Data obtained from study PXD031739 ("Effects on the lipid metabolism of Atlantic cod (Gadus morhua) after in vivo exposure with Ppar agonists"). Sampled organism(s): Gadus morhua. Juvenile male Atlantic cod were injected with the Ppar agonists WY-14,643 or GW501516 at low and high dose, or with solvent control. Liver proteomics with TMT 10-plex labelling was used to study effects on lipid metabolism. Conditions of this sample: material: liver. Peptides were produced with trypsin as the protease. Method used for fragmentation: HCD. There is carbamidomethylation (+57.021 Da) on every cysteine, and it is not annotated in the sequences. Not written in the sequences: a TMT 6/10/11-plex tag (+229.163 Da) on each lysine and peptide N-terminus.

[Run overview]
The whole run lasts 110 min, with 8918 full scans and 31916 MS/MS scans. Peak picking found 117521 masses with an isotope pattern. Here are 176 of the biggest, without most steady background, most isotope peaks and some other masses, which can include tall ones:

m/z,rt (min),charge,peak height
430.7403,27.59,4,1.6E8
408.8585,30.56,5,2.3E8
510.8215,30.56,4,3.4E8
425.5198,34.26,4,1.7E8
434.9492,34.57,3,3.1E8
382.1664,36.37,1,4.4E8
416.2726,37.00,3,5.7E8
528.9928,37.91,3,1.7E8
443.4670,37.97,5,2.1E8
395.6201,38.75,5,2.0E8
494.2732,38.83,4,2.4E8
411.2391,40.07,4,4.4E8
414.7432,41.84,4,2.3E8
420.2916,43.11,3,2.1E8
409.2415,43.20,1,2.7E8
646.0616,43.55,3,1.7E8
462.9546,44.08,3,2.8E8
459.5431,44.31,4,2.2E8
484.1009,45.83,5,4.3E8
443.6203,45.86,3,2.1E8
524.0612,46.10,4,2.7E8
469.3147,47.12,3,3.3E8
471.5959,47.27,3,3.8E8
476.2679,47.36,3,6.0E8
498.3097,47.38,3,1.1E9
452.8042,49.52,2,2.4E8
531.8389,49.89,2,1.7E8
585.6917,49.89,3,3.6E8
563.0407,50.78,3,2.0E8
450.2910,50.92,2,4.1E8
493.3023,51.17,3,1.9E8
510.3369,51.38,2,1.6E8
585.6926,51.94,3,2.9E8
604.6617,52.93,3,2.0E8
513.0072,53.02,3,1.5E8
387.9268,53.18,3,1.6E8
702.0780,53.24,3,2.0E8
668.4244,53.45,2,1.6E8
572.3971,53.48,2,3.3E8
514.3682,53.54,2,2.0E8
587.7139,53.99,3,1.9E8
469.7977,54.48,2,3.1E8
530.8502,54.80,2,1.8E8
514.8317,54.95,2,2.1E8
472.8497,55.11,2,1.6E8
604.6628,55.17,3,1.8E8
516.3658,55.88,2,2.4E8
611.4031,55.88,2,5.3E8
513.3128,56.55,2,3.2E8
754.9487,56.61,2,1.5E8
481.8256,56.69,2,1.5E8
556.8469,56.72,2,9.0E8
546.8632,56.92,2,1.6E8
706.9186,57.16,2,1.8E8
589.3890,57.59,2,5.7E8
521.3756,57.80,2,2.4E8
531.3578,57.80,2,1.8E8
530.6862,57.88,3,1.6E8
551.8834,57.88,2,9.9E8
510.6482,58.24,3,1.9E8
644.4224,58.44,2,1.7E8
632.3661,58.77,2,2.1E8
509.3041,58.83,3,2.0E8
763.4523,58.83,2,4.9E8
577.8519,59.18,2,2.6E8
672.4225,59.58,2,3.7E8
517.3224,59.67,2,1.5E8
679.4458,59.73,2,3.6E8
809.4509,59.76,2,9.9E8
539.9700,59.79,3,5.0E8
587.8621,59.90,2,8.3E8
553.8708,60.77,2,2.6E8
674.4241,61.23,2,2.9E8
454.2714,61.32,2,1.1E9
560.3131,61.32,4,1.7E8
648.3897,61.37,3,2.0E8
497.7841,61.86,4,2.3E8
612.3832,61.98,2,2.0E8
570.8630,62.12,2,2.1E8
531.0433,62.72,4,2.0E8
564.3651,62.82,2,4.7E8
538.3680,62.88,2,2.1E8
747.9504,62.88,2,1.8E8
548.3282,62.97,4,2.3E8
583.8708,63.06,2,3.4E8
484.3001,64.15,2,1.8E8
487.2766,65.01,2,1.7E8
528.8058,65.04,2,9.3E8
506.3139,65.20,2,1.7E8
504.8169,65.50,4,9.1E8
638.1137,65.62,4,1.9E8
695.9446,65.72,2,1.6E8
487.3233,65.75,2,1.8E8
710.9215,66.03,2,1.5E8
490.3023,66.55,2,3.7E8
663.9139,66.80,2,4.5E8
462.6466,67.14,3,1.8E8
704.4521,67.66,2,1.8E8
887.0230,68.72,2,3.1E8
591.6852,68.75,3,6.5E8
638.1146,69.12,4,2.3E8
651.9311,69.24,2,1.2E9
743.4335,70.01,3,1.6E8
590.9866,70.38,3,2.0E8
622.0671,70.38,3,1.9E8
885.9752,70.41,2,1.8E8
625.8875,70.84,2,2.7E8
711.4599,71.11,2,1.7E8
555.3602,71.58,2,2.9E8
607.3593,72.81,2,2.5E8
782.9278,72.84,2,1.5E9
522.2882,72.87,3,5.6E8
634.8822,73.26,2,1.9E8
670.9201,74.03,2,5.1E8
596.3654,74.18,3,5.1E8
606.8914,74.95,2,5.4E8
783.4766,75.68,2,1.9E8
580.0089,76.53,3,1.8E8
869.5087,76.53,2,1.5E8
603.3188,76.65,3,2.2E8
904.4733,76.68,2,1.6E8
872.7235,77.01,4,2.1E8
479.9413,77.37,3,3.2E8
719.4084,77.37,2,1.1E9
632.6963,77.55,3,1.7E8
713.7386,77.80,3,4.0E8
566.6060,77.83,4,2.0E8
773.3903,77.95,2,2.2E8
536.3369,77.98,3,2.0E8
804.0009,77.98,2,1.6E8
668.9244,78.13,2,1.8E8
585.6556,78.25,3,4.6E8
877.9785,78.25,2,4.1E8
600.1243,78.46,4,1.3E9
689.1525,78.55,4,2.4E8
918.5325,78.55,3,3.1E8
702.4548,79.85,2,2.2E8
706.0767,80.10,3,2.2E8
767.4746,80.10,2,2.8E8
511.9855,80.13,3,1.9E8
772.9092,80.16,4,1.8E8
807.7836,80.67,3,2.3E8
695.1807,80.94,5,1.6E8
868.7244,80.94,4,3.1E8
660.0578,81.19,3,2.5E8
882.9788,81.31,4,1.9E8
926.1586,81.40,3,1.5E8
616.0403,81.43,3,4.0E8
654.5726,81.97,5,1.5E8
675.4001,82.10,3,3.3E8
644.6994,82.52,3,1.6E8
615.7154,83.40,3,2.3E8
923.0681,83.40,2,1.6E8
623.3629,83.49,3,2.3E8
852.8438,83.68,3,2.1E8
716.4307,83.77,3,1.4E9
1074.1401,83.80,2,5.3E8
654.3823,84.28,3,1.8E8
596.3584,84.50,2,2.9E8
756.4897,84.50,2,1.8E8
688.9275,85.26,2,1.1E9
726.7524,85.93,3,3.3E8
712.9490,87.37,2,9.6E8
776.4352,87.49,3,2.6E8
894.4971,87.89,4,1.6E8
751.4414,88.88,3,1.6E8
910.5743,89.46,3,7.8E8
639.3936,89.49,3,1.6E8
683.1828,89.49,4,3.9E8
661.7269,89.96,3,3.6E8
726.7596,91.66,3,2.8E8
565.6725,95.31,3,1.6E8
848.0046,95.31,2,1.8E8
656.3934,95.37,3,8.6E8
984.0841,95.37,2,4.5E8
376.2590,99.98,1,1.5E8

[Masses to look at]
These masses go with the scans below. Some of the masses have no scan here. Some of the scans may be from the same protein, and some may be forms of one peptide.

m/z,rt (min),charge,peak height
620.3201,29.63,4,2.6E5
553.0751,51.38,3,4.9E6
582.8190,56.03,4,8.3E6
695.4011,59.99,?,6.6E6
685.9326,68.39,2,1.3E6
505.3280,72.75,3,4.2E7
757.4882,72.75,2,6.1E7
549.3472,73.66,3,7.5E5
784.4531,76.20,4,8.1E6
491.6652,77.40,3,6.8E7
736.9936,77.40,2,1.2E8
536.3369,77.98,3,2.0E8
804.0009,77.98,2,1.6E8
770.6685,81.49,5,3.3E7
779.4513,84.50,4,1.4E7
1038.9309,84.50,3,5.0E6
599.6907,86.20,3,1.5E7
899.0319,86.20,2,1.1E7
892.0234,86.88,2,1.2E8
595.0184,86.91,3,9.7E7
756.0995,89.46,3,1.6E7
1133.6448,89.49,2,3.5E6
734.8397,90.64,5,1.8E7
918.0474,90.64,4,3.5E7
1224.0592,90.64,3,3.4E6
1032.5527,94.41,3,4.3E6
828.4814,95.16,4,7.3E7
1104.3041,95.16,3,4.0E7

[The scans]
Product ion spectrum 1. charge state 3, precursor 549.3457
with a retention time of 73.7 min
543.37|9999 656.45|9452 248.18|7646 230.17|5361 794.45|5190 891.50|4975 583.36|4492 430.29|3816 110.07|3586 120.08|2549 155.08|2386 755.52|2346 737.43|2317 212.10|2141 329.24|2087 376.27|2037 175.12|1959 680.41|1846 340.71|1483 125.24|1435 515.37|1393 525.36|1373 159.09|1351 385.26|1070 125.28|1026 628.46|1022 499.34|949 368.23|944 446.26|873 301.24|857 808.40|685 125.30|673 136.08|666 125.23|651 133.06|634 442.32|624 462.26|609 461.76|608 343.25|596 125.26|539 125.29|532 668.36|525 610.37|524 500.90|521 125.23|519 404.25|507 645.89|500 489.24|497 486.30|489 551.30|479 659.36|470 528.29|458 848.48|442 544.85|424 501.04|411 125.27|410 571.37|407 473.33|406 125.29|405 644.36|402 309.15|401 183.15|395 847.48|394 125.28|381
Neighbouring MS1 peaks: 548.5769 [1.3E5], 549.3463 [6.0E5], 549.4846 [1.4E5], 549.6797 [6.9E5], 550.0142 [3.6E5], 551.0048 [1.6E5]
Ion assignments: 175.12 (y1+), 385.26 (y3+), 486.30 (y4+), 583.36 (y5+), 680.41 (y6+), 340.71 (y6++), 737.43 (y7+), 794.45 (y8+), 891.50 (y9+), 446.26 (y9++), 329.24 (b1+), 430.29 (b2+), 543.37 (b3+), 656.45 (b4+), 755.52 (b5+), 368.23 (y3-NH3+), 525.36 (b3-H2O+), 301.24 (a1+), 515.37 (a3+), 628.46 (a4+), 155.08 (int(PG)), 212.10 (int(PGG)), 309.15 (int(PGGP)), 230.17 (cleaved tag)
Sequence: VTLLVPGGPPTPLR
Confidence in the match: secure, 99%
Lower-ranked matches: nothing close

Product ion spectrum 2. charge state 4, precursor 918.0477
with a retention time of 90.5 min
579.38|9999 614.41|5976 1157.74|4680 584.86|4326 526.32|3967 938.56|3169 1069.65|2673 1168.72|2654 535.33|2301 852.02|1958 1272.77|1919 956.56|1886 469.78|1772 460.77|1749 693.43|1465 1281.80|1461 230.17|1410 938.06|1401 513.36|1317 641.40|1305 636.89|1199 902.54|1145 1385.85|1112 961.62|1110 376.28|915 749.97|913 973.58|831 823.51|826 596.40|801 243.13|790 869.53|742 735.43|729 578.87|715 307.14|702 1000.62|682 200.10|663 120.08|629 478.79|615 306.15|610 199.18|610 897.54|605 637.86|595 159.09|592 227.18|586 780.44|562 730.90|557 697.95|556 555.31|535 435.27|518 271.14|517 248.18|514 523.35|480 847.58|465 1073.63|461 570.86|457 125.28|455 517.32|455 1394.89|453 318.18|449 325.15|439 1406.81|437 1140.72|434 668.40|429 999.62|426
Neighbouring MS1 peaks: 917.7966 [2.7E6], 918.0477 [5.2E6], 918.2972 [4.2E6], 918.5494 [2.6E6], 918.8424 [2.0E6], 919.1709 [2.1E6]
Ion assignments: 376.28 (y1+), 847.58 (y3+), 961.62 (y4+), 1157.74 (y6+), 579.38 (y6++), 1272.77 (y7+), 636.89 (y7++), 1385.85 (y8+), 693.43 (y8++), 749.97 (y9++), 823.51 (y10++), 852.02 (y11++), 902.54 (y12++), 938.06 (y13++), 973.58 (y14++), 513.36 (b3+), 614.41 (b4+), 869.53 (b7+), 956.56 (b8+), 1069.65 (b9+), 1168.72 (b10+), 1281.80 (b11+), 1394.89 (b12+), 1140.72 (y6-NH3+), 570.86 (y6-NH3++), 596.40 (b4-H2O+), 938.56 (b8-H2O+), 199.18 (int(LL-CO)), 200.10 (int(AQ)), 227.18 (int(LL)), 243.13 (int(LE)), 271.14 (int(AQA)), 306.15 (int(TGF)), 318.18 (int(GFI)), 555.31 (int(PGTSLV)), 120.08 (immonium F), 230.17 (cleaved tag)
Sequence: GLLTPGTSLVLLEAQAATGFIIDPVNNKK via the M+1 peak
Confidence in the match: secure, 99%
Lower-ranked matches: nothing close

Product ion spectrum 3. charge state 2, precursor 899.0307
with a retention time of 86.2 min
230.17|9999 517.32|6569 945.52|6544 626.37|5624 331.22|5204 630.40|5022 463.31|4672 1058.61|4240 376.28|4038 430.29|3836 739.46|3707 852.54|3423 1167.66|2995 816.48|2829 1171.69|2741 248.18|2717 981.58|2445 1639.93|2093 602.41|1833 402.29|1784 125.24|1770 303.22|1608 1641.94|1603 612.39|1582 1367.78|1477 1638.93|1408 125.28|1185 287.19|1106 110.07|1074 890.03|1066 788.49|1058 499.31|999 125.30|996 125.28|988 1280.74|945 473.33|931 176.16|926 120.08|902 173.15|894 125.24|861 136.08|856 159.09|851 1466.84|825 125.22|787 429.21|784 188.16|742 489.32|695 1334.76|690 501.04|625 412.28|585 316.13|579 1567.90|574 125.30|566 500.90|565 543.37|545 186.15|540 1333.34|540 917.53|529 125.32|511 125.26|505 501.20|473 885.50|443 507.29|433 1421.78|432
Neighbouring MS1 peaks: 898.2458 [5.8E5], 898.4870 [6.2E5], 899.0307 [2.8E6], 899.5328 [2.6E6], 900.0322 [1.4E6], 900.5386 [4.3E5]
Ion assignments: 376.28 (y1+), 463.31 (y2+), 626.37 (y3+), 739.46 (y4+), 852.54 (y5+), 981.58 (y6+), 1167.66 (y7+), 1280.74 (y8+), 1367.78 (y9+), 1466.84 (y10+), 331.22 (b1+), 430.29 (b2+), 517.32 (b3+), 630.40 (b4+), 816.48 (b5+), 945.52 (b6+), 1058.61 (b7+), 1171.69 (b8+), 1334.76 (b9+), 1421.78 (b10+), 412.28 (b2-H2O+), 499.31 (b3-H2O+), 612.39 (b4-H2O+), 303.22 (a1+), 402.29 (a2+), 489.32 (a3+), 602.41 (a4+), 788.49 (a5+), 917.53 (a6+), 890.03 (p-H2O++), 316.13 (int(WE)), 429.21 (int(LWE)), 136.08 (immonium Y), 159.09 (immonium W), 230.17 (cleaved tag)
Sequence: TVSLWELLYSK
Confidence in the match: secure, 99%
Lower-ranked matches: nothing close

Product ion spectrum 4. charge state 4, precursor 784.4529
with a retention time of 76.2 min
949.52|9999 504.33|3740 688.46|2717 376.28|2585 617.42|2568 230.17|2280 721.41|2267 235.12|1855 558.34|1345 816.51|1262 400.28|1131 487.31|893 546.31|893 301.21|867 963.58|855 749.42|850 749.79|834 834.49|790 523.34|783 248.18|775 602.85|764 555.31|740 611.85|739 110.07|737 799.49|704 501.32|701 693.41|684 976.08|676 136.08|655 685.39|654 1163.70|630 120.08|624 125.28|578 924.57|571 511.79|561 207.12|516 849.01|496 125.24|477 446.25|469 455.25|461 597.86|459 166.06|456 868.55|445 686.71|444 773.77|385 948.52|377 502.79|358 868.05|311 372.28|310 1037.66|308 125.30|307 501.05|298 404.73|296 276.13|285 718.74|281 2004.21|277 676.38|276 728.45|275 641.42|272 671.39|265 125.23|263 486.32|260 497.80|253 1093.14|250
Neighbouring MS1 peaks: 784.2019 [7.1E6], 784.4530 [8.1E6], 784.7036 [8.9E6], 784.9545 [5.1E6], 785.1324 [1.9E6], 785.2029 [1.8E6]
Ion assignments: 376.28 (y1+), 504.33 (y2+), 617.42 (y3+), 688.46 (y4+), 816.51 (y5+), 963.58 (y6+), 1163.70 (y8+), 868.05 (y11++), 976.08 (y13++), 1093.14 (y15++), 301.21 (b1+), 400.28 (b2+), 501.32 (b3+), 558.34 (b4+), 721.41 (b5+), 834.49 (b6+), 949.52 (b7+), 686.71 (b15+++), 486.32 (y2-H2O+), 487.31 (y2-NH3+), 799.49 (y5-NH3+), 372.28 (a2+), 693.41 (a5+), 207.12 (int(PH-CO)), 235.12 (int(PH)), 276.13 (int(FQ)), 110.07 (immonium H), 120.08 (immonium F), 136.08 (immonium Y), 230.17 (cleaved tag), 868.55 (y11++ M+1)
Sequence: AVTGYIDPHTDKTISLFQALQK via the M+1 peak
Confidence in the match: secure, 99%
Lower-ranked matches: nothing close

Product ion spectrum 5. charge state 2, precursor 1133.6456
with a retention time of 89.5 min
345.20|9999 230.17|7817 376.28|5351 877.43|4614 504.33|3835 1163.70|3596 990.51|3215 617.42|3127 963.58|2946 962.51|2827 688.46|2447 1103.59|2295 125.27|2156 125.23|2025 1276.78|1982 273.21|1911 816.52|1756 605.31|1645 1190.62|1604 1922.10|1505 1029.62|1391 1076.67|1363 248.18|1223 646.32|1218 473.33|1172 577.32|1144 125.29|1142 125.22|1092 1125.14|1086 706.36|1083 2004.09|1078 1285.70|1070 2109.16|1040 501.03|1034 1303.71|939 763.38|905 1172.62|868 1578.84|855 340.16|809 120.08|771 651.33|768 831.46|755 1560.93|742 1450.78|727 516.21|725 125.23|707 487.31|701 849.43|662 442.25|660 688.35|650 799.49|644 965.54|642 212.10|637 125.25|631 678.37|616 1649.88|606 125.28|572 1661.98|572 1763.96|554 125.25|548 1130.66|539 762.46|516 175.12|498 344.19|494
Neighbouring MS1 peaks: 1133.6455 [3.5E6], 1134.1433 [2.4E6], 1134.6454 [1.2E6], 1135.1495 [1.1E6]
Ion assignments: 376.28 (y1+), 504.33 (y2+), 617.42 (y3+), 688.46 (y4+), 816.52 (y5+), 963.58 (y6+), 1076.67 (y7+), 1163.70 (y8+), 1276.78 (y9+), 1560.93 (y12+), 1661.98 (y13+), 1922.10 (y15+), 345.20 (b1+), 442.25 (b2+), 605.31 (b3+), 706.36 (b4+), 763.38 (b5+), 877.43 (b6+), 990.51 (b7+), 1103.59 (b8+), 1190.62 (b9+), 1303.71 (b10+), 1450.78 (b11+), 1578.84 (b12+), 1649.88 (b13+), 487.31 (y2-NH3+), 799.49 (y5-NH3+), 688.35 (b4-H2O+), 1172.62 (b9-H2O+), 1285.70 (b10-H2O+), 577.32 (a3+), 678.37 (a4+), 849.43 (a6+), 1125.14 (p-NH3++), 646.32 (int(PYTGNI)), 120.08 (immonium F), 230.17 (cleaved tag)
Sequence: DPYTGNIISLFQALQK
Confidence in the match: secure, 99%
Lower-ranked matches: nothing close

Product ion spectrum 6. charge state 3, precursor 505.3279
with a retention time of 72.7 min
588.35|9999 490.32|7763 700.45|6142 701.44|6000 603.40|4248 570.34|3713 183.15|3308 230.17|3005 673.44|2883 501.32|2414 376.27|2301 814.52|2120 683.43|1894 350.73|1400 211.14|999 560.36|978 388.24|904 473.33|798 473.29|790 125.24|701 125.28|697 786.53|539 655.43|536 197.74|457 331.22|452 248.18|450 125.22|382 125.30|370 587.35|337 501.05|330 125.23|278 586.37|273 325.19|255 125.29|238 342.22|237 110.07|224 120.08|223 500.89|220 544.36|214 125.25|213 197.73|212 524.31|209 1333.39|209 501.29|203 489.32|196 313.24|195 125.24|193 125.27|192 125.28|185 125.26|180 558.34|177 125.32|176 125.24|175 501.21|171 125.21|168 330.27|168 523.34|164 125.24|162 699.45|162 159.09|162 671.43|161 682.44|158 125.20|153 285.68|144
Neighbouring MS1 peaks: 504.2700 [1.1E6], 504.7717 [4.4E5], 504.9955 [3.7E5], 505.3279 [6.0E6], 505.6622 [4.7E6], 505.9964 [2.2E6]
Ion assignments: 376.27 (y1+), 490.32 (y2+), 603.40 (y3+), 700.45 (y4+), 350.73 (y4++), 331.22 (b1+), 388.24 (b2+), 501.32 (b3+), 588.35 (b4+), 701.44 (b5+), 814.52 (b6+), 473.29 (y2-NH3+), 586.37 (y3-NH3+), 682.44 (y4-H2O+), 342.22 (y4-NH3++), 570.34 (b4-H2O+), 683.43 (b5-H2O+), 473.33 (a3+), 560.36 (a4+), 673.44 (a5+), 786.53 (a6+), 183.15 (int(LP-CO)), 211.14 (int(LP)), 325.19 (int(PLN)), 230.17 (cleaved tag)
Sequence: TGLSLLPLNK
Confidence in the match: secure, 99%
Lower-ranked matches: nothing close

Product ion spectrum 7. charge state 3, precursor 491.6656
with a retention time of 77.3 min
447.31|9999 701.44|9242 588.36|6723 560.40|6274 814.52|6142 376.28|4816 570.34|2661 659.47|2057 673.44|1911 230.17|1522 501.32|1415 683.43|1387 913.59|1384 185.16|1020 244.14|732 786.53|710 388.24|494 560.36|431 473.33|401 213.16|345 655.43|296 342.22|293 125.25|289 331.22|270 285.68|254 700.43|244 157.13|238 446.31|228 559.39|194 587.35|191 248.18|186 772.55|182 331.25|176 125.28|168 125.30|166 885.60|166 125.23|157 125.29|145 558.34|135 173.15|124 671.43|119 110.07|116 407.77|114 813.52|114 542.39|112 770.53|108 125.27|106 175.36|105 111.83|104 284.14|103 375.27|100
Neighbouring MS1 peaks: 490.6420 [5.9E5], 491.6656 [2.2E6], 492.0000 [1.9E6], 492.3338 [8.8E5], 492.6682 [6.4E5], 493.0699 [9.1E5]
Ion assignments: 376.28 (y1+), 447.31 (y2+), 560.40 (y3+), 659.47 (y4+), 772.55 (y5+), 331.22 (b1+), 388.24 (b2+), 501.32 (b3+), 588.36 (b4+), 701.44 (b5+), 814.52 (b6+), 913.59 (b7+), 542.39 (y3-H2O+), 570.34 (b4-H2O+), 683.43 (b5-H2O+), 473.33 (a3+), 560.36 (a4+), 673.44 (a5+), 786.53 (a6+), 885.60 (a7+), 185.16 (int(LV-CO)), 213.16 (int(LV)), 230.17 (cleaved tag)
Sequence: TGLSLLVIAK
Confidence in the match: secure, 99%
Lower-ranked matches: nothing close

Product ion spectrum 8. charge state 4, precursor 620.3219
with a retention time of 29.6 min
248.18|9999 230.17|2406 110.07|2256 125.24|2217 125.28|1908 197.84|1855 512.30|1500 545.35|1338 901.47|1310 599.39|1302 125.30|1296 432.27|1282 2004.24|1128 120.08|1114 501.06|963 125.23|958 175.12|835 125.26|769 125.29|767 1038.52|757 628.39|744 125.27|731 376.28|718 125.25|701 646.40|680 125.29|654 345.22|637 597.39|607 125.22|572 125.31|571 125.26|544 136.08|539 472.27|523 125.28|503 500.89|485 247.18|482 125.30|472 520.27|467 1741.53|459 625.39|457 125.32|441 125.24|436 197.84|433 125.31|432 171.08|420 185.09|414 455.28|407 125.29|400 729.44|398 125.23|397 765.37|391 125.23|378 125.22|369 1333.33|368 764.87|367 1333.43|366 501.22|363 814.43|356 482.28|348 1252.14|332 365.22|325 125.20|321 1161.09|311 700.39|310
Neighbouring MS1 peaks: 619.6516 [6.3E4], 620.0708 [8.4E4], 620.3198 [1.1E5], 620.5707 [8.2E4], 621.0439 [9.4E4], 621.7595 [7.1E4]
Ion assignments: 175.12 (y1+), 345.22 (y3+), 482.28 (y4+), 700.39 (y6+), 814.43 (y7+), 901.47 (y8+), 1038.52 (y9+), 764.87 (y14++), 432.27 (b2+), 545.35 (b3+), 646.40 (b4+), 628.39 (b4-H2O+), 729.44 (b5-H2O+), 110.07 (immonium H), 120.08 (immonium F), 230.17 (cleaved tag), 765.37 (y14++ M+1)
Sequence: TTITTTTSTNSTHSNAFHGIR via the M+1 peak
Confidence in the match: secure, 99%
Lower-ranked matches: nothing close

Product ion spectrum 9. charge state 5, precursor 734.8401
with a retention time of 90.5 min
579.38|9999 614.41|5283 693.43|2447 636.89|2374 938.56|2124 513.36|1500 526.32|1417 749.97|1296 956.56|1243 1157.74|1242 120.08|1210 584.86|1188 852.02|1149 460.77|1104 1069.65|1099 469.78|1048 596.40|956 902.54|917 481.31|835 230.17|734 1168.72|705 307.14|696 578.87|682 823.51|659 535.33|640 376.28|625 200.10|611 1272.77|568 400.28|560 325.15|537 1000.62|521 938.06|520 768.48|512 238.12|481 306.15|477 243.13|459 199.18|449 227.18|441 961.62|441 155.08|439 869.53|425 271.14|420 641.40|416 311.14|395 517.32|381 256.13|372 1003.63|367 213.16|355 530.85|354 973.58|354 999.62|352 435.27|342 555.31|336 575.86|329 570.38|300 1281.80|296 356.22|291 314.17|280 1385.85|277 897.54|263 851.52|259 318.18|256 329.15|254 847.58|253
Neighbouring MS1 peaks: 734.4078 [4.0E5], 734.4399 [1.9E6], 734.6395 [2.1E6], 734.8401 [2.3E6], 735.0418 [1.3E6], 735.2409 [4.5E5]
Ion assignments: 376.28 (y1+), 847.58 (y3+), 961.62 (y4+), 481.31 (y4++), 530.85 (y5++), 1157.74 (y6+), 579.38 (y6++), 1272.77 (y7+), 636.89 (y7++), 1385.85 (y8+), 693.43 (y8++), 749.97 (y9++), 823.51 (y10++), 852.02 (y11++), 902.54 (y12++), 938.06 (y13++), 973.58 (y14++), 400.28 (b2+), 513.36 (b3+), 614.41 (b4+), 768.48 (b6+), 869.53 (b7+), 956.56 (b8+), 1069.65 (b9+), 1168.72 (b10+), 1281.80 (b11+), 596.40 (b4-H2O+), 851.52 (b7-H2O+), 938.56 (b8-H2O+), 155.08 (int(PG)), 199.18 (int(LL-CO)), 200.10 (int(AQ)), 213.16 (int(LV)), 227.18 (int(LL)), 238.12 (int(TPG-H2O)), 243.13 (int(LE)), 256.13 (int(TPG)), 271.14 (int(AQA)), 306.15 (int(TGF)), 311.14 (int(EAQ-H2O)), 314.17 (int(LEA)), 318.18 (int(GFI)), 329.15 (int(EAQ)), 356.22 (int(LLE)), 555.31 (int(PGTSLV)), 120.08 (immonium F), 230.17 (cleaved tag)
Sequence: GLLTPGTSLVLLEAQAATGFIIDPVNNKK via the M+2 peak
Confidence in the match: secure, 99%
Lower-ranked matches: nothing close

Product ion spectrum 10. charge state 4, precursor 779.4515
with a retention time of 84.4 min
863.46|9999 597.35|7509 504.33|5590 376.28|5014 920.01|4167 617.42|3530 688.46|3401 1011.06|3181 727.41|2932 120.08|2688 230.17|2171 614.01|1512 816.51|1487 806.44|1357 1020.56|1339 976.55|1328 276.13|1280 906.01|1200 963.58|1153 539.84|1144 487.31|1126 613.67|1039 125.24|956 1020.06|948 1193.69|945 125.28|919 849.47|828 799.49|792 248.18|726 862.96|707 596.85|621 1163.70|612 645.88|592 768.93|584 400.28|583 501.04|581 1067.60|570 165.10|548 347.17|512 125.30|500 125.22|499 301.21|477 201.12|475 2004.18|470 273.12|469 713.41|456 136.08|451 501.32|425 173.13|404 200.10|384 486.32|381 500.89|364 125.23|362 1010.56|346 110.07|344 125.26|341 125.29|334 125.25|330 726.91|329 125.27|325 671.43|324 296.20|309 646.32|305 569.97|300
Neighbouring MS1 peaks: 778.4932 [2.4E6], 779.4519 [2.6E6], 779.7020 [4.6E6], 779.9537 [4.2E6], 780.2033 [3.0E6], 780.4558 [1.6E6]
Compared with scan 5, this peptide measures about 848.50 Da heavier. The peaks in common include scan 5's y1+, y2+, y3+, y4+, y5+, y6+ and y8+. Moved by the same mass: that scan's b1+ to 1193.69 (b7+ here).
Ion assignments: 376.28 (y1+), 504.33 (y2+), 617.42 (y3+), 688.46 (y4+), 816.51 (y5+), 963.58 (y6+), 1163.70 (y8+), 301.21 (b1+), 400.28 (b2+), 501.32 (b3+), 539.84 (b6++), 1193.69 (b7+), 597.35 (b7++), 645.88 (b8++), 727.41 (b9++), 806.44 (b11++), 863.46 (b12++), 920.01 (b13++), 976.55 (b14++), 1020.06 (b15++), 486.32 (y2-H2O+), 487.31 (y2-NH3+), 671.43 (y4-NH3+), 799.49 (y5-NH3+), 1010.56 (y16-NH3++), 768.93 (b10-H2O++), 1011.06 (b15-H2O++), 1067.60 (b16-H2O++), 173.13 (int(VT-CO)), 200.10 (int(QA)), 201.12 (int(VT)), 273.12 (int(TGN)), 276.13 (int(FQ)), 347.17 (int(FQA)), 646.32 (int(PYTGNI)), 120.08 (immonium F), 136.08 (immonium Y), 230.17 (cleaved tag), 1020.56 (b15++ M+1)
Sequence: AVTGYKDPYTGNIISLFQALQK
Confidence in the match: secure, 99%
Lower-ranked matches: nothing close

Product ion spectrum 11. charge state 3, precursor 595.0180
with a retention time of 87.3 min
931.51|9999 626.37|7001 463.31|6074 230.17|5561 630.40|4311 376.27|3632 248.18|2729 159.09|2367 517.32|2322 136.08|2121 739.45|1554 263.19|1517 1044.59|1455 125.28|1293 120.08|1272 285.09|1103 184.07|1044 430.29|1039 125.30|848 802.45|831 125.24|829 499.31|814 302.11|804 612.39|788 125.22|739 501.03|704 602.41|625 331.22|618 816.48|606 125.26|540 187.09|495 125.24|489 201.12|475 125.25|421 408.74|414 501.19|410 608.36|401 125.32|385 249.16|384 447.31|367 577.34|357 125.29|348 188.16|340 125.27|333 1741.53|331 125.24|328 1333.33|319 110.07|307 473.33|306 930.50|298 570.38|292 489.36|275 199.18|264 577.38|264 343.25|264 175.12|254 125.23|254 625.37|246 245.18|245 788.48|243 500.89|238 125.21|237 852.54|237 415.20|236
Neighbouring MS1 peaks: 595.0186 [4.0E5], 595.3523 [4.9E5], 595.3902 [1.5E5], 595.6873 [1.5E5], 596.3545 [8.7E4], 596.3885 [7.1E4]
Ion assignments: 376.27 (y1+), 463.31 (y2+), 626.37 (y3+), 739.45 (y4+), 852.54 (y5+), 331.22 (b1+), 430.29 (b2+), 517.32 (b3+), 630.40 (b4+), 816.48 (b5+), 931.51 (b6+), 1044.59 (b7+), 608.36 (y3-H2O+), 499.31 (b3-H2O+), 612.39 (b4-H2O+), 602.41 (a4+), 788.48 (a5+), 201.12 (int(SL)), 302.11 (int(WD)), 415.20 (int(LWD)), 136.08 (immonium Y), 159.09 (immonium W), 230.17 (cleaved tag)
Sequence: TVSLWDLLYSK
Confidence in the match: secure, 99%
Lower-ranked matches: nothing close

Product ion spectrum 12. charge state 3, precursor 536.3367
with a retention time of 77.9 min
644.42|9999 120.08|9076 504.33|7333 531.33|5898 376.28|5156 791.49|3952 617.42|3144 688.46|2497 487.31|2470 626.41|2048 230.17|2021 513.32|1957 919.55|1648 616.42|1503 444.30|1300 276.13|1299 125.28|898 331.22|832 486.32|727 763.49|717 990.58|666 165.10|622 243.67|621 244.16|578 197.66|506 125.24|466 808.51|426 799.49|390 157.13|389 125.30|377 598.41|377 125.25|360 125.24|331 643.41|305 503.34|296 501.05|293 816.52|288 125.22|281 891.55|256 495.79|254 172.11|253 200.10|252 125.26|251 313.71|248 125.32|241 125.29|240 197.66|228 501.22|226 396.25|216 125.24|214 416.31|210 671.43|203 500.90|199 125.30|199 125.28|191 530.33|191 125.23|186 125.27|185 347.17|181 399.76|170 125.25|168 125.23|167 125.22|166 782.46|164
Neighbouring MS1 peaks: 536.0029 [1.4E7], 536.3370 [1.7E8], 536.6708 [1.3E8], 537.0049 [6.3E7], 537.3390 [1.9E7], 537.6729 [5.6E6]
Ion assignments: 376.28 (y1+), 504.33 (y2+), 617.42 (y3+), 688.46 (y4+), 816.52 (y5+), 331.22 (b1+), 444.30 (b2+), 531.33 (b3+), 644.42 (b4+), 791.49 (b5+), 919.55 (b6+), 990.58 (b7+), 486.32 (y2-H2O+), 487.31 (y2-NH3+), 244.16 (y2-NH3++), 671.43 (y4-NH3+), 799.49 (y5-NH3+), 513.32 (b3-H2O+), 626.41 (b4-H2O+), 416.31 (a2+), 503.34 (a3+), 616.42 (a4+), 763.49 (a5+), 891.55 (a6+), 530.33 (p-H2O+++), 172.11 (int(QA-CO)), 200.10 (int(QA)), 276.13 (int(FQ)), 347.17 (int(FQA)), 120.08 (immonium F), 230.17 (cleaved tag)
Sequence: TISLFQALQK
Confidence in the match: secure, 99%
Lower-ranked matches: nothing close

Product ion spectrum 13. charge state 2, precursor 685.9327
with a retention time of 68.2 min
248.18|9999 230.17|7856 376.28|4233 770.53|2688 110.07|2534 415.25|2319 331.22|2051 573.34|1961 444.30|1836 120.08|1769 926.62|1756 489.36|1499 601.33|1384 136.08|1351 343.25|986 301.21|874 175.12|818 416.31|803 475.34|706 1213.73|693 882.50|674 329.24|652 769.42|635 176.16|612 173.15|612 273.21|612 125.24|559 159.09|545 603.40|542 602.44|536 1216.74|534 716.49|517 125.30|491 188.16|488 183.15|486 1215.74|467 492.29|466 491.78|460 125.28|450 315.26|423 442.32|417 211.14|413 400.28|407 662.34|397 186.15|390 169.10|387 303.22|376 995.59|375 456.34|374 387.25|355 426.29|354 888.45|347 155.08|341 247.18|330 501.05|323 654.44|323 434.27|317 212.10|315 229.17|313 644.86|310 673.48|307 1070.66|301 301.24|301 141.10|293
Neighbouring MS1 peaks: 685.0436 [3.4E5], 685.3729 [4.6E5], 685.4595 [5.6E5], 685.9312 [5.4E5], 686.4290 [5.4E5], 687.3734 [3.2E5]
Ion assignments: 376.28 (y1+), 489.36 (y2+), 602.44 (y3+), 673.48 (y4+), 770.53 (y5+), 1070.66 (y7+), 301.21 (b1+), 415.25 (b2+), 601.33 (b3+), 769.42 (b5+), 882.50 (b6+), 995.59 (b7+), 273.21 (a1+), 387.25 (a2+), 573.34 (a3+), 159.09 (immonium W), 230.17 (cleaved tag)
Sequence: ANWPALIK
Confidence in the match: secure, 99%
Lower-ranked matches: nothing close

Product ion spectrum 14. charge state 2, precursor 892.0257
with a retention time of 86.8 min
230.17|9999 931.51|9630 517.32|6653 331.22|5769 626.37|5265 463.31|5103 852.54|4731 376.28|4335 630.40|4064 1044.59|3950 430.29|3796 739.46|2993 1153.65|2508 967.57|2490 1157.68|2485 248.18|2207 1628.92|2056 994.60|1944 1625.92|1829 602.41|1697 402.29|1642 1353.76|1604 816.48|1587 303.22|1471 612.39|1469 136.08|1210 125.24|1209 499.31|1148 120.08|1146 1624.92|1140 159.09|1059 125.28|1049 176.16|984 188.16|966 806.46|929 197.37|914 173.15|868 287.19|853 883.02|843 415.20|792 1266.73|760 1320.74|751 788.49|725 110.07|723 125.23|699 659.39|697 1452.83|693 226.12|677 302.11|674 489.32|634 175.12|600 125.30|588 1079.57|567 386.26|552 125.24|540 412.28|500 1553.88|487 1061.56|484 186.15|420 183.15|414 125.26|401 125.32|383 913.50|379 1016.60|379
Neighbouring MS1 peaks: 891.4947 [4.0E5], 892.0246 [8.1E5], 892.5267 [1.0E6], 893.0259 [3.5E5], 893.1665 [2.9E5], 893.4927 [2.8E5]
The same neutral mass as scan 11, in a different charge state. The peaks in common include that scan's b5+, b6+, b7+, y1+, y2+, y3+, y4+ and y5+.
Ion assignments: 376.28 (y1+), 463.31 (y2+), 626.37 (y3+), 739.46 (y4+), 852.54 (y5+), 967.57 (y6+), 1153.65 (y7+), 1266.73 (y8+), 1353.76 (y9+), 1452.83 (y10+), 331.22 (b1+), 430.29 (b2+), 517.32 (b3+), 630.40 (b4+), 816.48 (b5+), 931.51 (b6+), 1044.59 (b7+), 1157.68 (b8+), 1320.74 (b9+), 412.28 (b2-H2O+), 499.31 (b3-H2O+), 612.39 (b4-H2O+), 913.50 (b6-H2O+), 303.22 (a1+), 402.29 (a2+), 489.32 (a3+), 602.41 (a4+), 788.49 (a5+), 1016.60 (a7+), 883.02 (p-H2O++), 302.11 (int(WD)), 415.20 (int(LWD)), 136.08 (immonium Y), 159.09 (immonium W), 230.17 (cleaved tag)
Sequence: TVSLWDLLYSK
Confidence in the match: secure, 99%
Lower-ranked matches: nothing close

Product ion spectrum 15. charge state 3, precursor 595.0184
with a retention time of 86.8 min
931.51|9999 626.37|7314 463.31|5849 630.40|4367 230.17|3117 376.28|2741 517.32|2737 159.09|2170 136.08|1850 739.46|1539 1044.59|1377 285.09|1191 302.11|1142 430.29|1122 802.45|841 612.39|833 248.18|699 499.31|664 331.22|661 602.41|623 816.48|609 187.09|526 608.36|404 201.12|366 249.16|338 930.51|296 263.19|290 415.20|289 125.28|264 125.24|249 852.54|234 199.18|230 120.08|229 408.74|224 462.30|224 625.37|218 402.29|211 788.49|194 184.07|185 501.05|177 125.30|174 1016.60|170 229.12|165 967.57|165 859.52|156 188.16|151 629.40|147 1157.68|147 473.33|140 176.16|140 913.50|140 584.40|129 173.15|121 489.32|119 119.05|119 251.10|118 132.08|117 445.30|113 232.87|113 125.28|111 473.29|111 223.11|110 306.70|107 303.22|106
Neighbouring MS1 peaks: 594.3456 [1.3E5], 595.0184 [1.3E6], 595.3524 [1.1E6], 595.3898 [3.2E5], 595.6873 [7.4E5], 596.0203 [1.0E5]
The same precursor as scan 11. The peaks in common include scan 11's b5+, b6+, b7+, y1+, y2+, y3+, y4+ and y5+.
Ion assignments: 376.28 (y1+), 463.31 (y2+), 626.37 (y3+), 739.46 (y4+), 852.54 (y5+), 967.57 (y6+), 331.22 (b1+), 430.29 (b2+), 517.32 (b3+), 630.40 (b4+), 816.48 (b5+), 931.51 (b6+), 1044.59 (b7+), 1157.68 (b8+), 445.30 (y2-H2O+), 608.36 (y3-H2O+), 499.31 (b3-H2O+), 612.39 (b4-H2O+), 913.50 (b6-H2O+), 303.22 (a1+), 402.29 (a2+), 489.32 (a3+), 602.41 (a4+), 788.49 (a5+), 1016.60 (a7+), 201.12 (int(SL)), 223.11 (int(YS-CO)), 229.12 (int(DL)), 251.10 (int(YS)), 302.11 (int(WD)), 415.20 (int(LWD)), 136.08 (immonium Y), 159.09 (immonium W), 230.17 (cleaved tag)
Sequence: TVSLWDLLYSK
Confidence in the match: secure, 99%
Lower-ranked matches: nothing close

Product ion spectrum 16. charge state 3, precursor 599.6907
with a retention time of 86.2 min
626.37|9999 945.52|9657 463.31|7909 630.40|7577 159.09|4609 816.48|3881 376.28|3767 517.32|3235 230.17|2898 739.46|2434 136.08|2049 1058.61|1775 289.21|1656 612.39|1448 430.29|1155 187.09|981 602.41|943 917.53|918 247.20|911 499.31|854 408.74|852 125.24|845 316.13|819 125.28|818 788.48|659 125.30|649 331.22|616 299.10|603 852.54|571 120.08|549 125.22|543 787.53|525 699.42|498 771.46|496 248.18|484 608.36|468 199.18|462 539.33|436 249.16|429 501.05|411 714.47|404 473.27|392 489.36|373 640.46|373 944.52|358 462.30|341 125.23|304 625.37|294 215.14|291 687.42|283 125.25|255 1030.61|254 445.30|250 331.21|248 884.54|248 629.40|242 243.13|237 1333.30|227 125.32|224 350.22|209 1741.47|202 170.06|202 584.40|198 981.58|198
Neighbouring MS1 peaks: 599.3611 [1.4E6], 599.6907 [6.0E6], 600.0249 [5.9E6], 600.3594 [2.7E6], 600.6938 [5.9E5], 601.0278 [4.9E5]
Same neutral mass as scan 3, in a different charge state and at about the same time. Shared peaks include that scan's b6+, b7+, y1+, y2+, y3+, y4+, y5+ and y6+.
Ion assignments: 376.28 (y1+), 463.31 (y2+), 626.37 (y3+), 739.46 (y4+), 852.54 (y5+), 981.58 (y6+), 331.22 (b1+), 430.29 (b2+), 517.32 (b3+), 630.40 (b4+), 816.48 (b5+), 945.52 (b6+), 1058.61 (b7+), 445.30 (y2-H2O+), 608.36 (y3-H2O+), 499.31 (b3-H2O+), 612.39 (b4-H2O+), 602.41 (a4+), 788.48 (a5+), 917.53 (a6+), 1030.61 (a7+), 215.14 (int(EL-CO)), 243.13 (int(EL)), 316.13 (int(WE)), 136.08 (immonium Y), 159.09 (immonium W), 230.17 (cleaved tag)
Sequence: TVSLWELLYSK
Confidence in the match: secure, 99%
Lower-ranked matches: nothing close

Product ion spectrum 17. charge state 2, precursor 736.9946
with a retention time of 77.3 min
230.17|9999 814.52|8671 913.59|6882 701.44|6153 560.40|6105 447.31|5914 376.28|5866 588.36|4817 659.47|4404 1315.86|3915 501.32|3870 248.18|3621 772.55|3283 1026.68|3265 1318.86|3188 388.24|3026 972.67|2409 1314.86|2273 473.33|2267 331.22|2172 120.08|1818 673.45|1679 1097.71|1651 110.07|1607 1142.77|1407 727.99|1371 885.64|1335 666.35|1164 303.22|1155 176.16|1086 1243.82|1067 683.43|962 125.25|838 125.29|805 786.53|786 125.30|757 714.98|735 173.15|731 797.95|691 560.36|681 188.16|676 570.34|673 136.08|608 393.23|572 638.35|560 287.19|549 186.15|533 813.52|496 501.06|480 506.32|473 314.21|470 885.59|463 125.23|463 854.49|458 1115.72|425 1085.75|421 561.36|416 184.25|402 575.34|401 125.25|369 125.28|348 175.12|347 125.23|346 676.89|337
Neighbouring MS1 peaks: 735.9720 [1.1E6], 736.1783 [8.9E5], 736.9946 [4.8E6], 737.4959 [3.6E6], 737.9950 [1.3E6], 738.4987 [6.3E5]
Same neutral mass as scan 7, at another charge and at about the same time. Recurring here: scan 7's b5+, b6+, b7+, y1+, y2+, y3+, y4+ and y5+.
Ion assignments: 376.28 (y1+), 447.31 (y2+), 560.40 (y3+), 659.47 (y4+), 772.55 (y5+), 885.64 (y6+), 972.67 (y7+), 1085.75 (y8+), 1142.77 (y9+), 331.22 (b1+), 388.24 (b2+), 501.32 (b3+), 588.36 (b4+), 701.44 (b5+), 814.52 (b6+), 913.59 (b7+), 1026.68 (b8+), 1097.71 (b9+), 570.34 (b4-H2O+), 683.43 (b5-H2O+), 303.22 (a1+), 473.33 (a3+), 560.36 (a4+), 673.45 (a5+), 786.53 (a6+), 727.99 (p-H2O++), 314.21 (int(LSL)), 230.17 (cleaved tag)
Sequence: TGLSLLVIAK
Confidence in the match: secure, 99%
Lower-ranked matches: nothing close

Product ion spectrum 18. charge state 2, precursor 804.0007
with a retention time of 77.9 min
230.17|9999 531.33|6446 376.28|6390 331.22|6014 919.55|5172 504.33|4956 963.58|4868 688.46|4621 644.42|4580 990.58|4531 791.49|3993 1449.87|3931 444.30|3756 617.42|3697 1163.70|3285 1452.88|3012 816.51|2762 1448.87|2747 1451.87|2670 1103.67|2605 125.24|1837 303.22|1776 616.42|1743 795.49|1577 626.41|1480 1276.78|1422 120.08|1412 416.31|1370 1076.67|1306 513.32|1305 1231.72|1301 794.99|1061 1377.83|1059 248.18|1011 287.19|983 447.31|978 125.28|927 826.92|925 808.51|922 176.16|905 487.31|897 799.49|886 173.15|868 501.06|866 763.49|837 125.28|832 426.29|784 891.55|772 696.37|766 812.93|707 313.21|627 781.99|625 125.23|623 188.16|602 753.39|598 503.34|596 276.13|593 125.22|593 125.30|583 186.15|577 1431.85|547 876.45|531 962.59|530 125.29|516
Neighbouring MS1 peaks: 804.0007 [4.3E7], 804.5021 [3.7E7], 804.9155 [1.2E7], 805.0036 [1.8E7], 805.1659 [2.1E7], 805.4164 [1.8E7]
Same neutral mass as scan 12, at another charge and at about the same time. Shared peaks include that scan's b5+, b6+, b7+, y1+, y2+, y3+, y4+ and y5+.
Ion assignments: 376.28 (y1+), 504.33 (y2+), 617.42 (y3+), 688.46 (y4+), 816.51 (y5+), 963.58 (y6+), 1076.67 (y7+), 1163.70 (y8+), 1276.78 (y9+), 331.22 (b1+), 444.30 (b2+), 531.33 (b3+), 644.42 (b4+), 791.49 (b5+), 919.55 (b6+), 990.58 (b7+), 1103.67 (b8+), 1231.72 (b9+), 487.31 (y2-NH3+), 799.49 (y5-NH3+), 426.29 (b2-H2O+), 513.32 (b3-H2O+), 626.41 (b4-H2O+), 303.22 (a1+), 416.31 (a2+), 503.34 (a3+), 616.42 (a4+), 763.49 (a5+), 891.55 (a6+), 962.59 (a7+), 794.99 (p-H2O++), 795.49 (p-NH3++), 276.13 (int(FQ)), 120.08 (immonium F), 230.17 (cleaved tag)
Sequence: TISLFQALQK
Confidence in the match: secure, 99%
Lower-ranked matches: nothing close

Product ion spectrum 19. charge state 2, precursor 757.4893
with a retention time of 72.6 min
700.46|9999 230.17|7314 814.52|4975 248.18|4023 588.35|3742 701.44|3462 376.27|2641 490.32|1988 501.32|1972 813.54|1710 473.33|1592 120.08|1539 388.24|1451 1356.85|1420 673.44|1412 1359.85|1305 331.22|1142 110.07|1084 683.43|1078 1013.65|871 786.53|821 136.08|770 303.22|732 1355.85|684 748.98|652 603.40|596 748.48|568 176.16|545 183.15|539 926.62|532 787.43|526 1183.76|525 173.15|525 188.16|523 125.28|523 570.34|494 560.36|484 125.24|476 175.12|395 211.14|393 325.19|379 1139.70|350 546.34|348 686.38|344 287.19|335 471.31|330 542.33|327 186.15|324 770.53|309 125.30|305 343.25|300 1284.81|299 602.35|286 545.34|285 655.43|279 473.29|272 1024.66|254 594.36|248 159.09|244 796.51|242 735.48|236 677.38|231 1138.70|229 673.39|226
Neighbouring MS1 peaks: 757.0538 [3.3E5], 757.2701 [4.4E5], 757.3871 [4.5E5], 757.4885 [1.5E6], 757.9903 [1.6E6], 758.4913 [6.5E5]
The same neutral mass as scan 6, at another charge and at about the same time. The peaks in common include that scan's b3+, b4+, b5+, b6+, y1+, y2+, y3+ and y4+.
Ion assignments: 376.27 (y1+), 490.32 (y2+), 603.40 (y3+), 700.46 (y4+), 813.54 (y5+), 926.62 (y6+), 1013.65 (y7+), 1183.76 (y9+), 331.22 (b1+), 388.24 (b2+), 501.32 (b3+), 588.35 (b4+), 701.44 (b5+), 814.52 (b6+), 1024.66 (b8+), 1138.70 (b9+), 473.29 (y2-NH3+), 570.34 (b4-H2O+), 683.43 (b5-H2O+), 796.51 (b6-H2O+), 303.22 (a1+), 473.33 (a3+), 560.36 (a4+), 673.44 (a5+), 786.53 (a6+), 748.48 (p-H2O++), 183.15 (int(LP-CO)), 211.14 (int(LP)), 325.19 (int(PLN)), 230.17 (cleaved tag), 748.98 (p-H2O++ M+1)
Sequence: TGLSLLPLNK
Confidence in the match: secure, 99%
Lower-ranked matches: nothing close
Apparently also in the isolation window: GALMANFLTQGQVCTNGTR, 3+, precursor 756.72. Ions: 175.12 (y1+), 471.31 (b3+), 602.35 (b4+), 673.39 (b5+), 787.43 (b6+)

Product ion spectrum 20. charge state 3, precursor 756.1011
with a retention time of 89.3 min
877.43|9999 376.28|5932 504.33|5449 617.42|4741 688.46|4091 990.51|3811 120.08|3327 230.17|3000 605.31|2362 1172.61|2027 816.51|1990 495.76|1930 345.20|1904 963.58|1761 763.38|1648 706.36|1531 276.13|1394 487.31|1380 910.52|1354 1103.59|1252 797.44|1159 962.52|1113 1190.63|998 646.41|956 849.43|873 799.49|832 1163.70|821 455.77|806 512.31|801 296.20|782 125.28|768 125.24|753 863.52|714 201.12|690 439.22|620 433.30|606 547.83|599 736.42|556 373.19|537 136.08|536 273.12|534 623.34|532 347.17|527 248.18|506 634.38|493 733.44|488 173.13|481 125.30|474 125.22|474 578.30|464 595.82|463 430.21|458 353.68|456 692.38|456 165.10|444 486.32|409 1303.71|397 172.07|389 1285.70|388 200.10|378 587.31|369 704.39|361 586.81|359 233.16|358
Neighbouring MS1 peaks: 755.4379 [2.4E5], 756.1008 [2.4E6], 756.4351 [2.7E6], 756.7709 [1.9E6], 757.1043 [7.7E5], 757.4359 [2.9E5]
The same neutral mass as scan 5, at another charge and at about the same time. Shared peaks include that scan's b10+, y1+, y2+, y3+, y4+, y5+, y6+ and y8+.
Ion assignments: 376.28 (y1+), 504.33 (y2+), 617.42 (y3+), 688.46 (y4+), 816.51 (y5+), 963.58 (y6+), 1163.70 (y8+), 345.20 (b1+), 605.31 (b3+), 706.36 (b4+), 763.38 (b5+), 877.43 (b6+), 990.51 (b7+), 1103.59 (b8+), 1190.63 (b9+), 1303.71 (b10+), 486.32 (y2-H2O+), 487.31 (y2-NH3+), 799.49 (y5-NH3+), 1172.61 (b9-H2O+), 1285.70 (b10-H2O+), 849.43 (a6+), 962.52 (a7+), 172.07 (int(GN)), 173.13 (int(IS-CO)), 200.10 (int(QA)), 201.12 (int(IS)), 273.12 (int(TGN)), 276.13 (int(FQ)), 347.17 (int(FQA)), 120.08 (immonium F), 136.08 (immonium Y), 230.17 (cleaved tag)
Sequence: DPYTGNIISLFQALQK
Confidence in the match: secure, 99%
Lower-ranked matches: nothing close

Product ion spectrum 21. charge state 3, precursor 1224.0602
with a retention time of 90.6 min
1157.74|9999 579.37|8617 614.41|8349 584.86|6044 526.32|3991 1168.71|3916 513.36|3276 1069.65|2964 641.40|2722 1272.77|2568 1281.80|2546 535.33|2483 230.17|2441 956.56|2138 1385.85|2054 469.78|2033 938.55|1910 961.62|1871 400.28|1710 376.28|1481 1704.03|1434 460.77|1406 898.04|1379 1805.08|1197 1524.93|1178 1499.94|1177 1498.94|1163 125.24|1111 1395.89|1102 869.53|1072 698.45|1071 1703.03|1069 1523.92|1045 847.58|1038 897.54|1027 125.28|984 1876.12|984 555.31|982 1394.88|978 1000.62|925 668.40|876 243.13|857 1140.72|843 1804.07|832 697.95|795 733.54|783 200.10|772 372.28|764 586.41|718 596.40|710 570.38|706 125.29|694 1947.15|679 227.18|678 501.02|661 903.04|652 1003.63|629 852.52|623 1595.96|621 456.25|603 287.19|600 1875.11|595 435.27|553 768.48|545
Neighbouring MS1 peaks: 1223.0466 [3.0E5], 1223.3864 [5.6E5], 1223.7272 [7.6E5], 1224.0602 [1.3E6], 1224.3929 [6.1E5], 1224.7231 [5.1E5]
Ion assignments: 376.28 (y1+), 733.54 (y2+), 847.58 (y3+), 961.62 (y4+), 1157.74 (y6+), 579.37 (y6++), 1272.77 (y7+), 1385.85 (y8+), 1498.94 (y9+), 1703.03 (y11+), 1804.07 (y12+), 1875.11 (y13+), 287.19 (b1+), 400.28 (b2+), 513.36 (b3+), 614.41 (b4+), 768.48 (b6+), 869.53 (b7+), 956.56 (b8+), 1069.65 (b9+), 1168.71 (b10+), 1281.80 (b11+), 1394.88 (b12+), 1523.92 (b13+), 1140.72 (y6-NH3+), 596.40 (b4-H2O+), 938.55 (b8-H2O+), 372.28 (a2+), 586.41 (a4+), 200.10 (int(AQ)), 227.18 (int(LL)), 243.13 (int(LE)), 456.25 (int(PGTSL)), 555.31 (int(PGTSLV)), 230.17 (cleaved tag), 1395.89 (b12+ M+1), 1499.94 (y9+ M+1), 1524.93 (b13+ M+1), 1704.03 (y11+ M+1), 1805.08 (y12+ M+1), 1876.12 (y13+ M+1)
Sequence: GLLTPGTSLVLLEAQAATGFIIDPVNNKK via the M+2 peak
Confidence in the match: secure, 99%
Lower-ranked matches: nothing close

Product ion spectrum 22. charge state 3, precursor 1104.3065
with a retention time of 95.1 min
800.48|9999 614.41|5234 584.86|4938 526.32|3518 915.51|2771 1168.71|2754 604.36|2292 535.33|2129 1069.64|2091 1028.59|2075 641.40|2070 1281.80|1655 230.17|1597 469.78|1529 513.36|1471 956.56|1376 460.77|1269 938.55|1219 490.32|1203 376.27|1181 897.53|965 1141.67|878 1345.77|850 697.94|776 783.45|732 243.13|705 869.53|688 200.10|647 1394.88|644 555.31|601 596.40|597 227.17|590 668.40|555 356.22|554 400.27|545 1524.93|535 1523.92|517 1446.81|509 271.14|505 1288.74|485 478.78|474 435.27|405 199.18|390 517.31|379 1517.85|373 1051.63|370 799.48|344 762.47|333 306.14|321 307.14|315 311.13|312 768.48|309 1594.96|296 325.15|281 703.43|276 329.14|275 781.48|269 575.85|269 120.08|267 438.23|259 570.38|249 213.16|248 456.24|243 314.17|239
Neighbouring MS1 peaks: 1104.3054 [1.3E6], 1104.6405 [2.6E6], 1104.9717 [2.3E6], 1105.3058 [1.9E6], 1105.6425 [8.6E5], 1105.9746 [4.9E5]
Ion assignments: 376.27 (y1+), 490.32 (y2+), 604.36 (y3+), 703.43 (y4+), 800.48 (y5+), 915.51 (y6+), 1028.59 (y7+), 1141.67 (y8+), 1288.74 (y9+), 1345.77 (y10+), 1446.81 (y11+), 1517.85 (y12+), 400.27 (b2+), 513.36 (b3+), 614.41 (b4+), 768.48 (b6+), 869.53 (b7+), 956.56 (b8+), 1069.64 (b9+), 1168.71 (b10+), 1281.80 (b11+), 1394.88 (b12+), 1523.92 (b13+), 1594.96 (b14+), 783.45 (y5-NH3+), 596.40 (b4-H2O+), 938.55 (b8-H2O+), 1051.63 (b9-H2O+), 199.18 (int(LL-CO)), 200.10 (int(AQ)), 213.16 (int(LV)), 227.17 (int(LL)), 243.13 (int(LE)), 271.14 (int(AQA)), 306.14 (int(TGF)), 311.13 (int(EAQ-H2O)), 314.17 (int(LEA)), 329.14 (int(EAQ)), 356.22 (int(LLE)), 456.24 (int(PGTSL)), 555.31 (int(PGTSLV)), 120.08 (immonium F), 230.17 (cleaved tag), 1524.93 (b13+ M+1)
Sequence: GLLTPGTSLVLLEAQAATGFIIDPVNNK
Confidence in the match: secure, 99%
Lower-ranked matches: nothing close

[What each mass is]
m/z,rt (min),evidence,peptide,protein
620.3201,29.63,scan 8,TTITTTTSTNSTHSNAFHGIR via the M+1 peak,Epiplakin (A0A8C5CCK4)
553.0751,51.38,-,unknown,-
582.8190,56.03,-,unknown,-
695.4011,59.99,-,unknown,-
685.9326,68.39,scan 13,ANWPALIK,Aminopeptidase (A0A8C5CCJ4)
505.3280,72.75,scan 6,TGLSLLPLNK,Epiplakin (A0A8C5CCK4)
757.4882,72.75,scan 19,TGLSLLPLNK,Epiplakin (A0A8C5CCK4)
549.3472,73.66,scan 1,VTLLVPGGPPTPLR,Aminopeptidase (A0A8C5CCJ4)
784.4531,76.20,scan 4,AVTGYIDPHTDKTISLFQALQK via the M+1 peak,Epiplakin (A0A8C5CCK4)
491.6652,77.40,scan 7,TGLSLLVIAK,Epiplakin (A0A8C5CCK4)
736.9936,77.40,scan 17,TGLSLLVIAK,Epiplakin (A0A8C5CCK4)
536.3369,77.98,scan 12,TISLFQALQK,Epiplakin (A0A8C5CCK4)
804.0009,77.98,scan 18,TISLFQALQK,Epiplakin (A0A8C5CCK4)
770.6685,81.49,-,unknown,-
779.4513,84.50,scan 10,AVTGYKDPYTGNIISLFQALQK,Epiplakin (A0A8C5CCK4)
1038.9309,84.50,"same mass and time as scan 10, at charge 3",AVTGYKDPYTGNIISLFQALQK,Epiplakin (A0A8C5CCK4)
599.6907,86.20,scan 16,TVSLWELLYSK,Epiplakin (A0A8C5CCK4)
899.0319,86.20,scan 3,TVSLWELLYSK,Epiplakin (A0A8C5CCK4)
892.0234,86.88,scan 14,TVSLWDLLYSK,Epiplakin (A0A8C5CCK4)
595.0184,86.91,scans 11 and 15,TVSLWDLLYSK,Epiplakin (A0A8C5CCK4)
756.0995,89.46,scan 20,DPYTGNIISLFQALQK,Epiplakin (A0A8C5CCK4)
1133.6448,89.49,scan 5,DPYTGNIISLFQALQK,Epiplakin (A0A8C5CCK4)
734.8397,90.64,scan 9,GLLTPGTSLVLLEAQAATGFIIDPVNNKK via the M+2 peak,Epiplakin (A0A8C5CCK4)
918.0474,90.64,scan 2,GLLTPGTSLVLLEAQAATGFIIDPVNNKK via the M+1 peak,Epiplakin (A0A8C5CCK4)
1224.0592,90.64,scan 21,GLLTPGTSLVLLEAQAATGFIIDPVNNKK via the M+2 peak,Epiplakin (A0A8C5CCK4)
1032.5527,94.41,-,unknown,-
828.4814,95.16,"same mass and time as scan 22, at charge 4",GLLTPGTSLVLLEAQAATGFIIDPVNNK,Epiplakin (A0A8C5CCK4)
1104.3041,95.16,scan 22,GLLTPGTSLVLLEAQAATGFIIDPVNNK,Epiplakin (A0A8C5CCK4)

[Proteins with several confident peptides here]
- Scans 1 and 13: 2 peptides of Aminopeptidase (LOC115545236, A0A8C5CCJ4). These scans cover residues 97-110 and 848-855 of its 944 residues.
- Scans 2, 3, 4, 5, 6, 7, 8, 9, 10, 11, 12, 14, 15, 16, 17, 18, 19, 20, 21 and 22: 11 peptides of Epiplakin (A0A8C5CCK4). These scans cover residues 1644-1665, 1789-1799, 1909-1937, 1963-1984, 2067-2076, 2108-2118, 2134-2154 and 3257-3266 of its 3266 residues.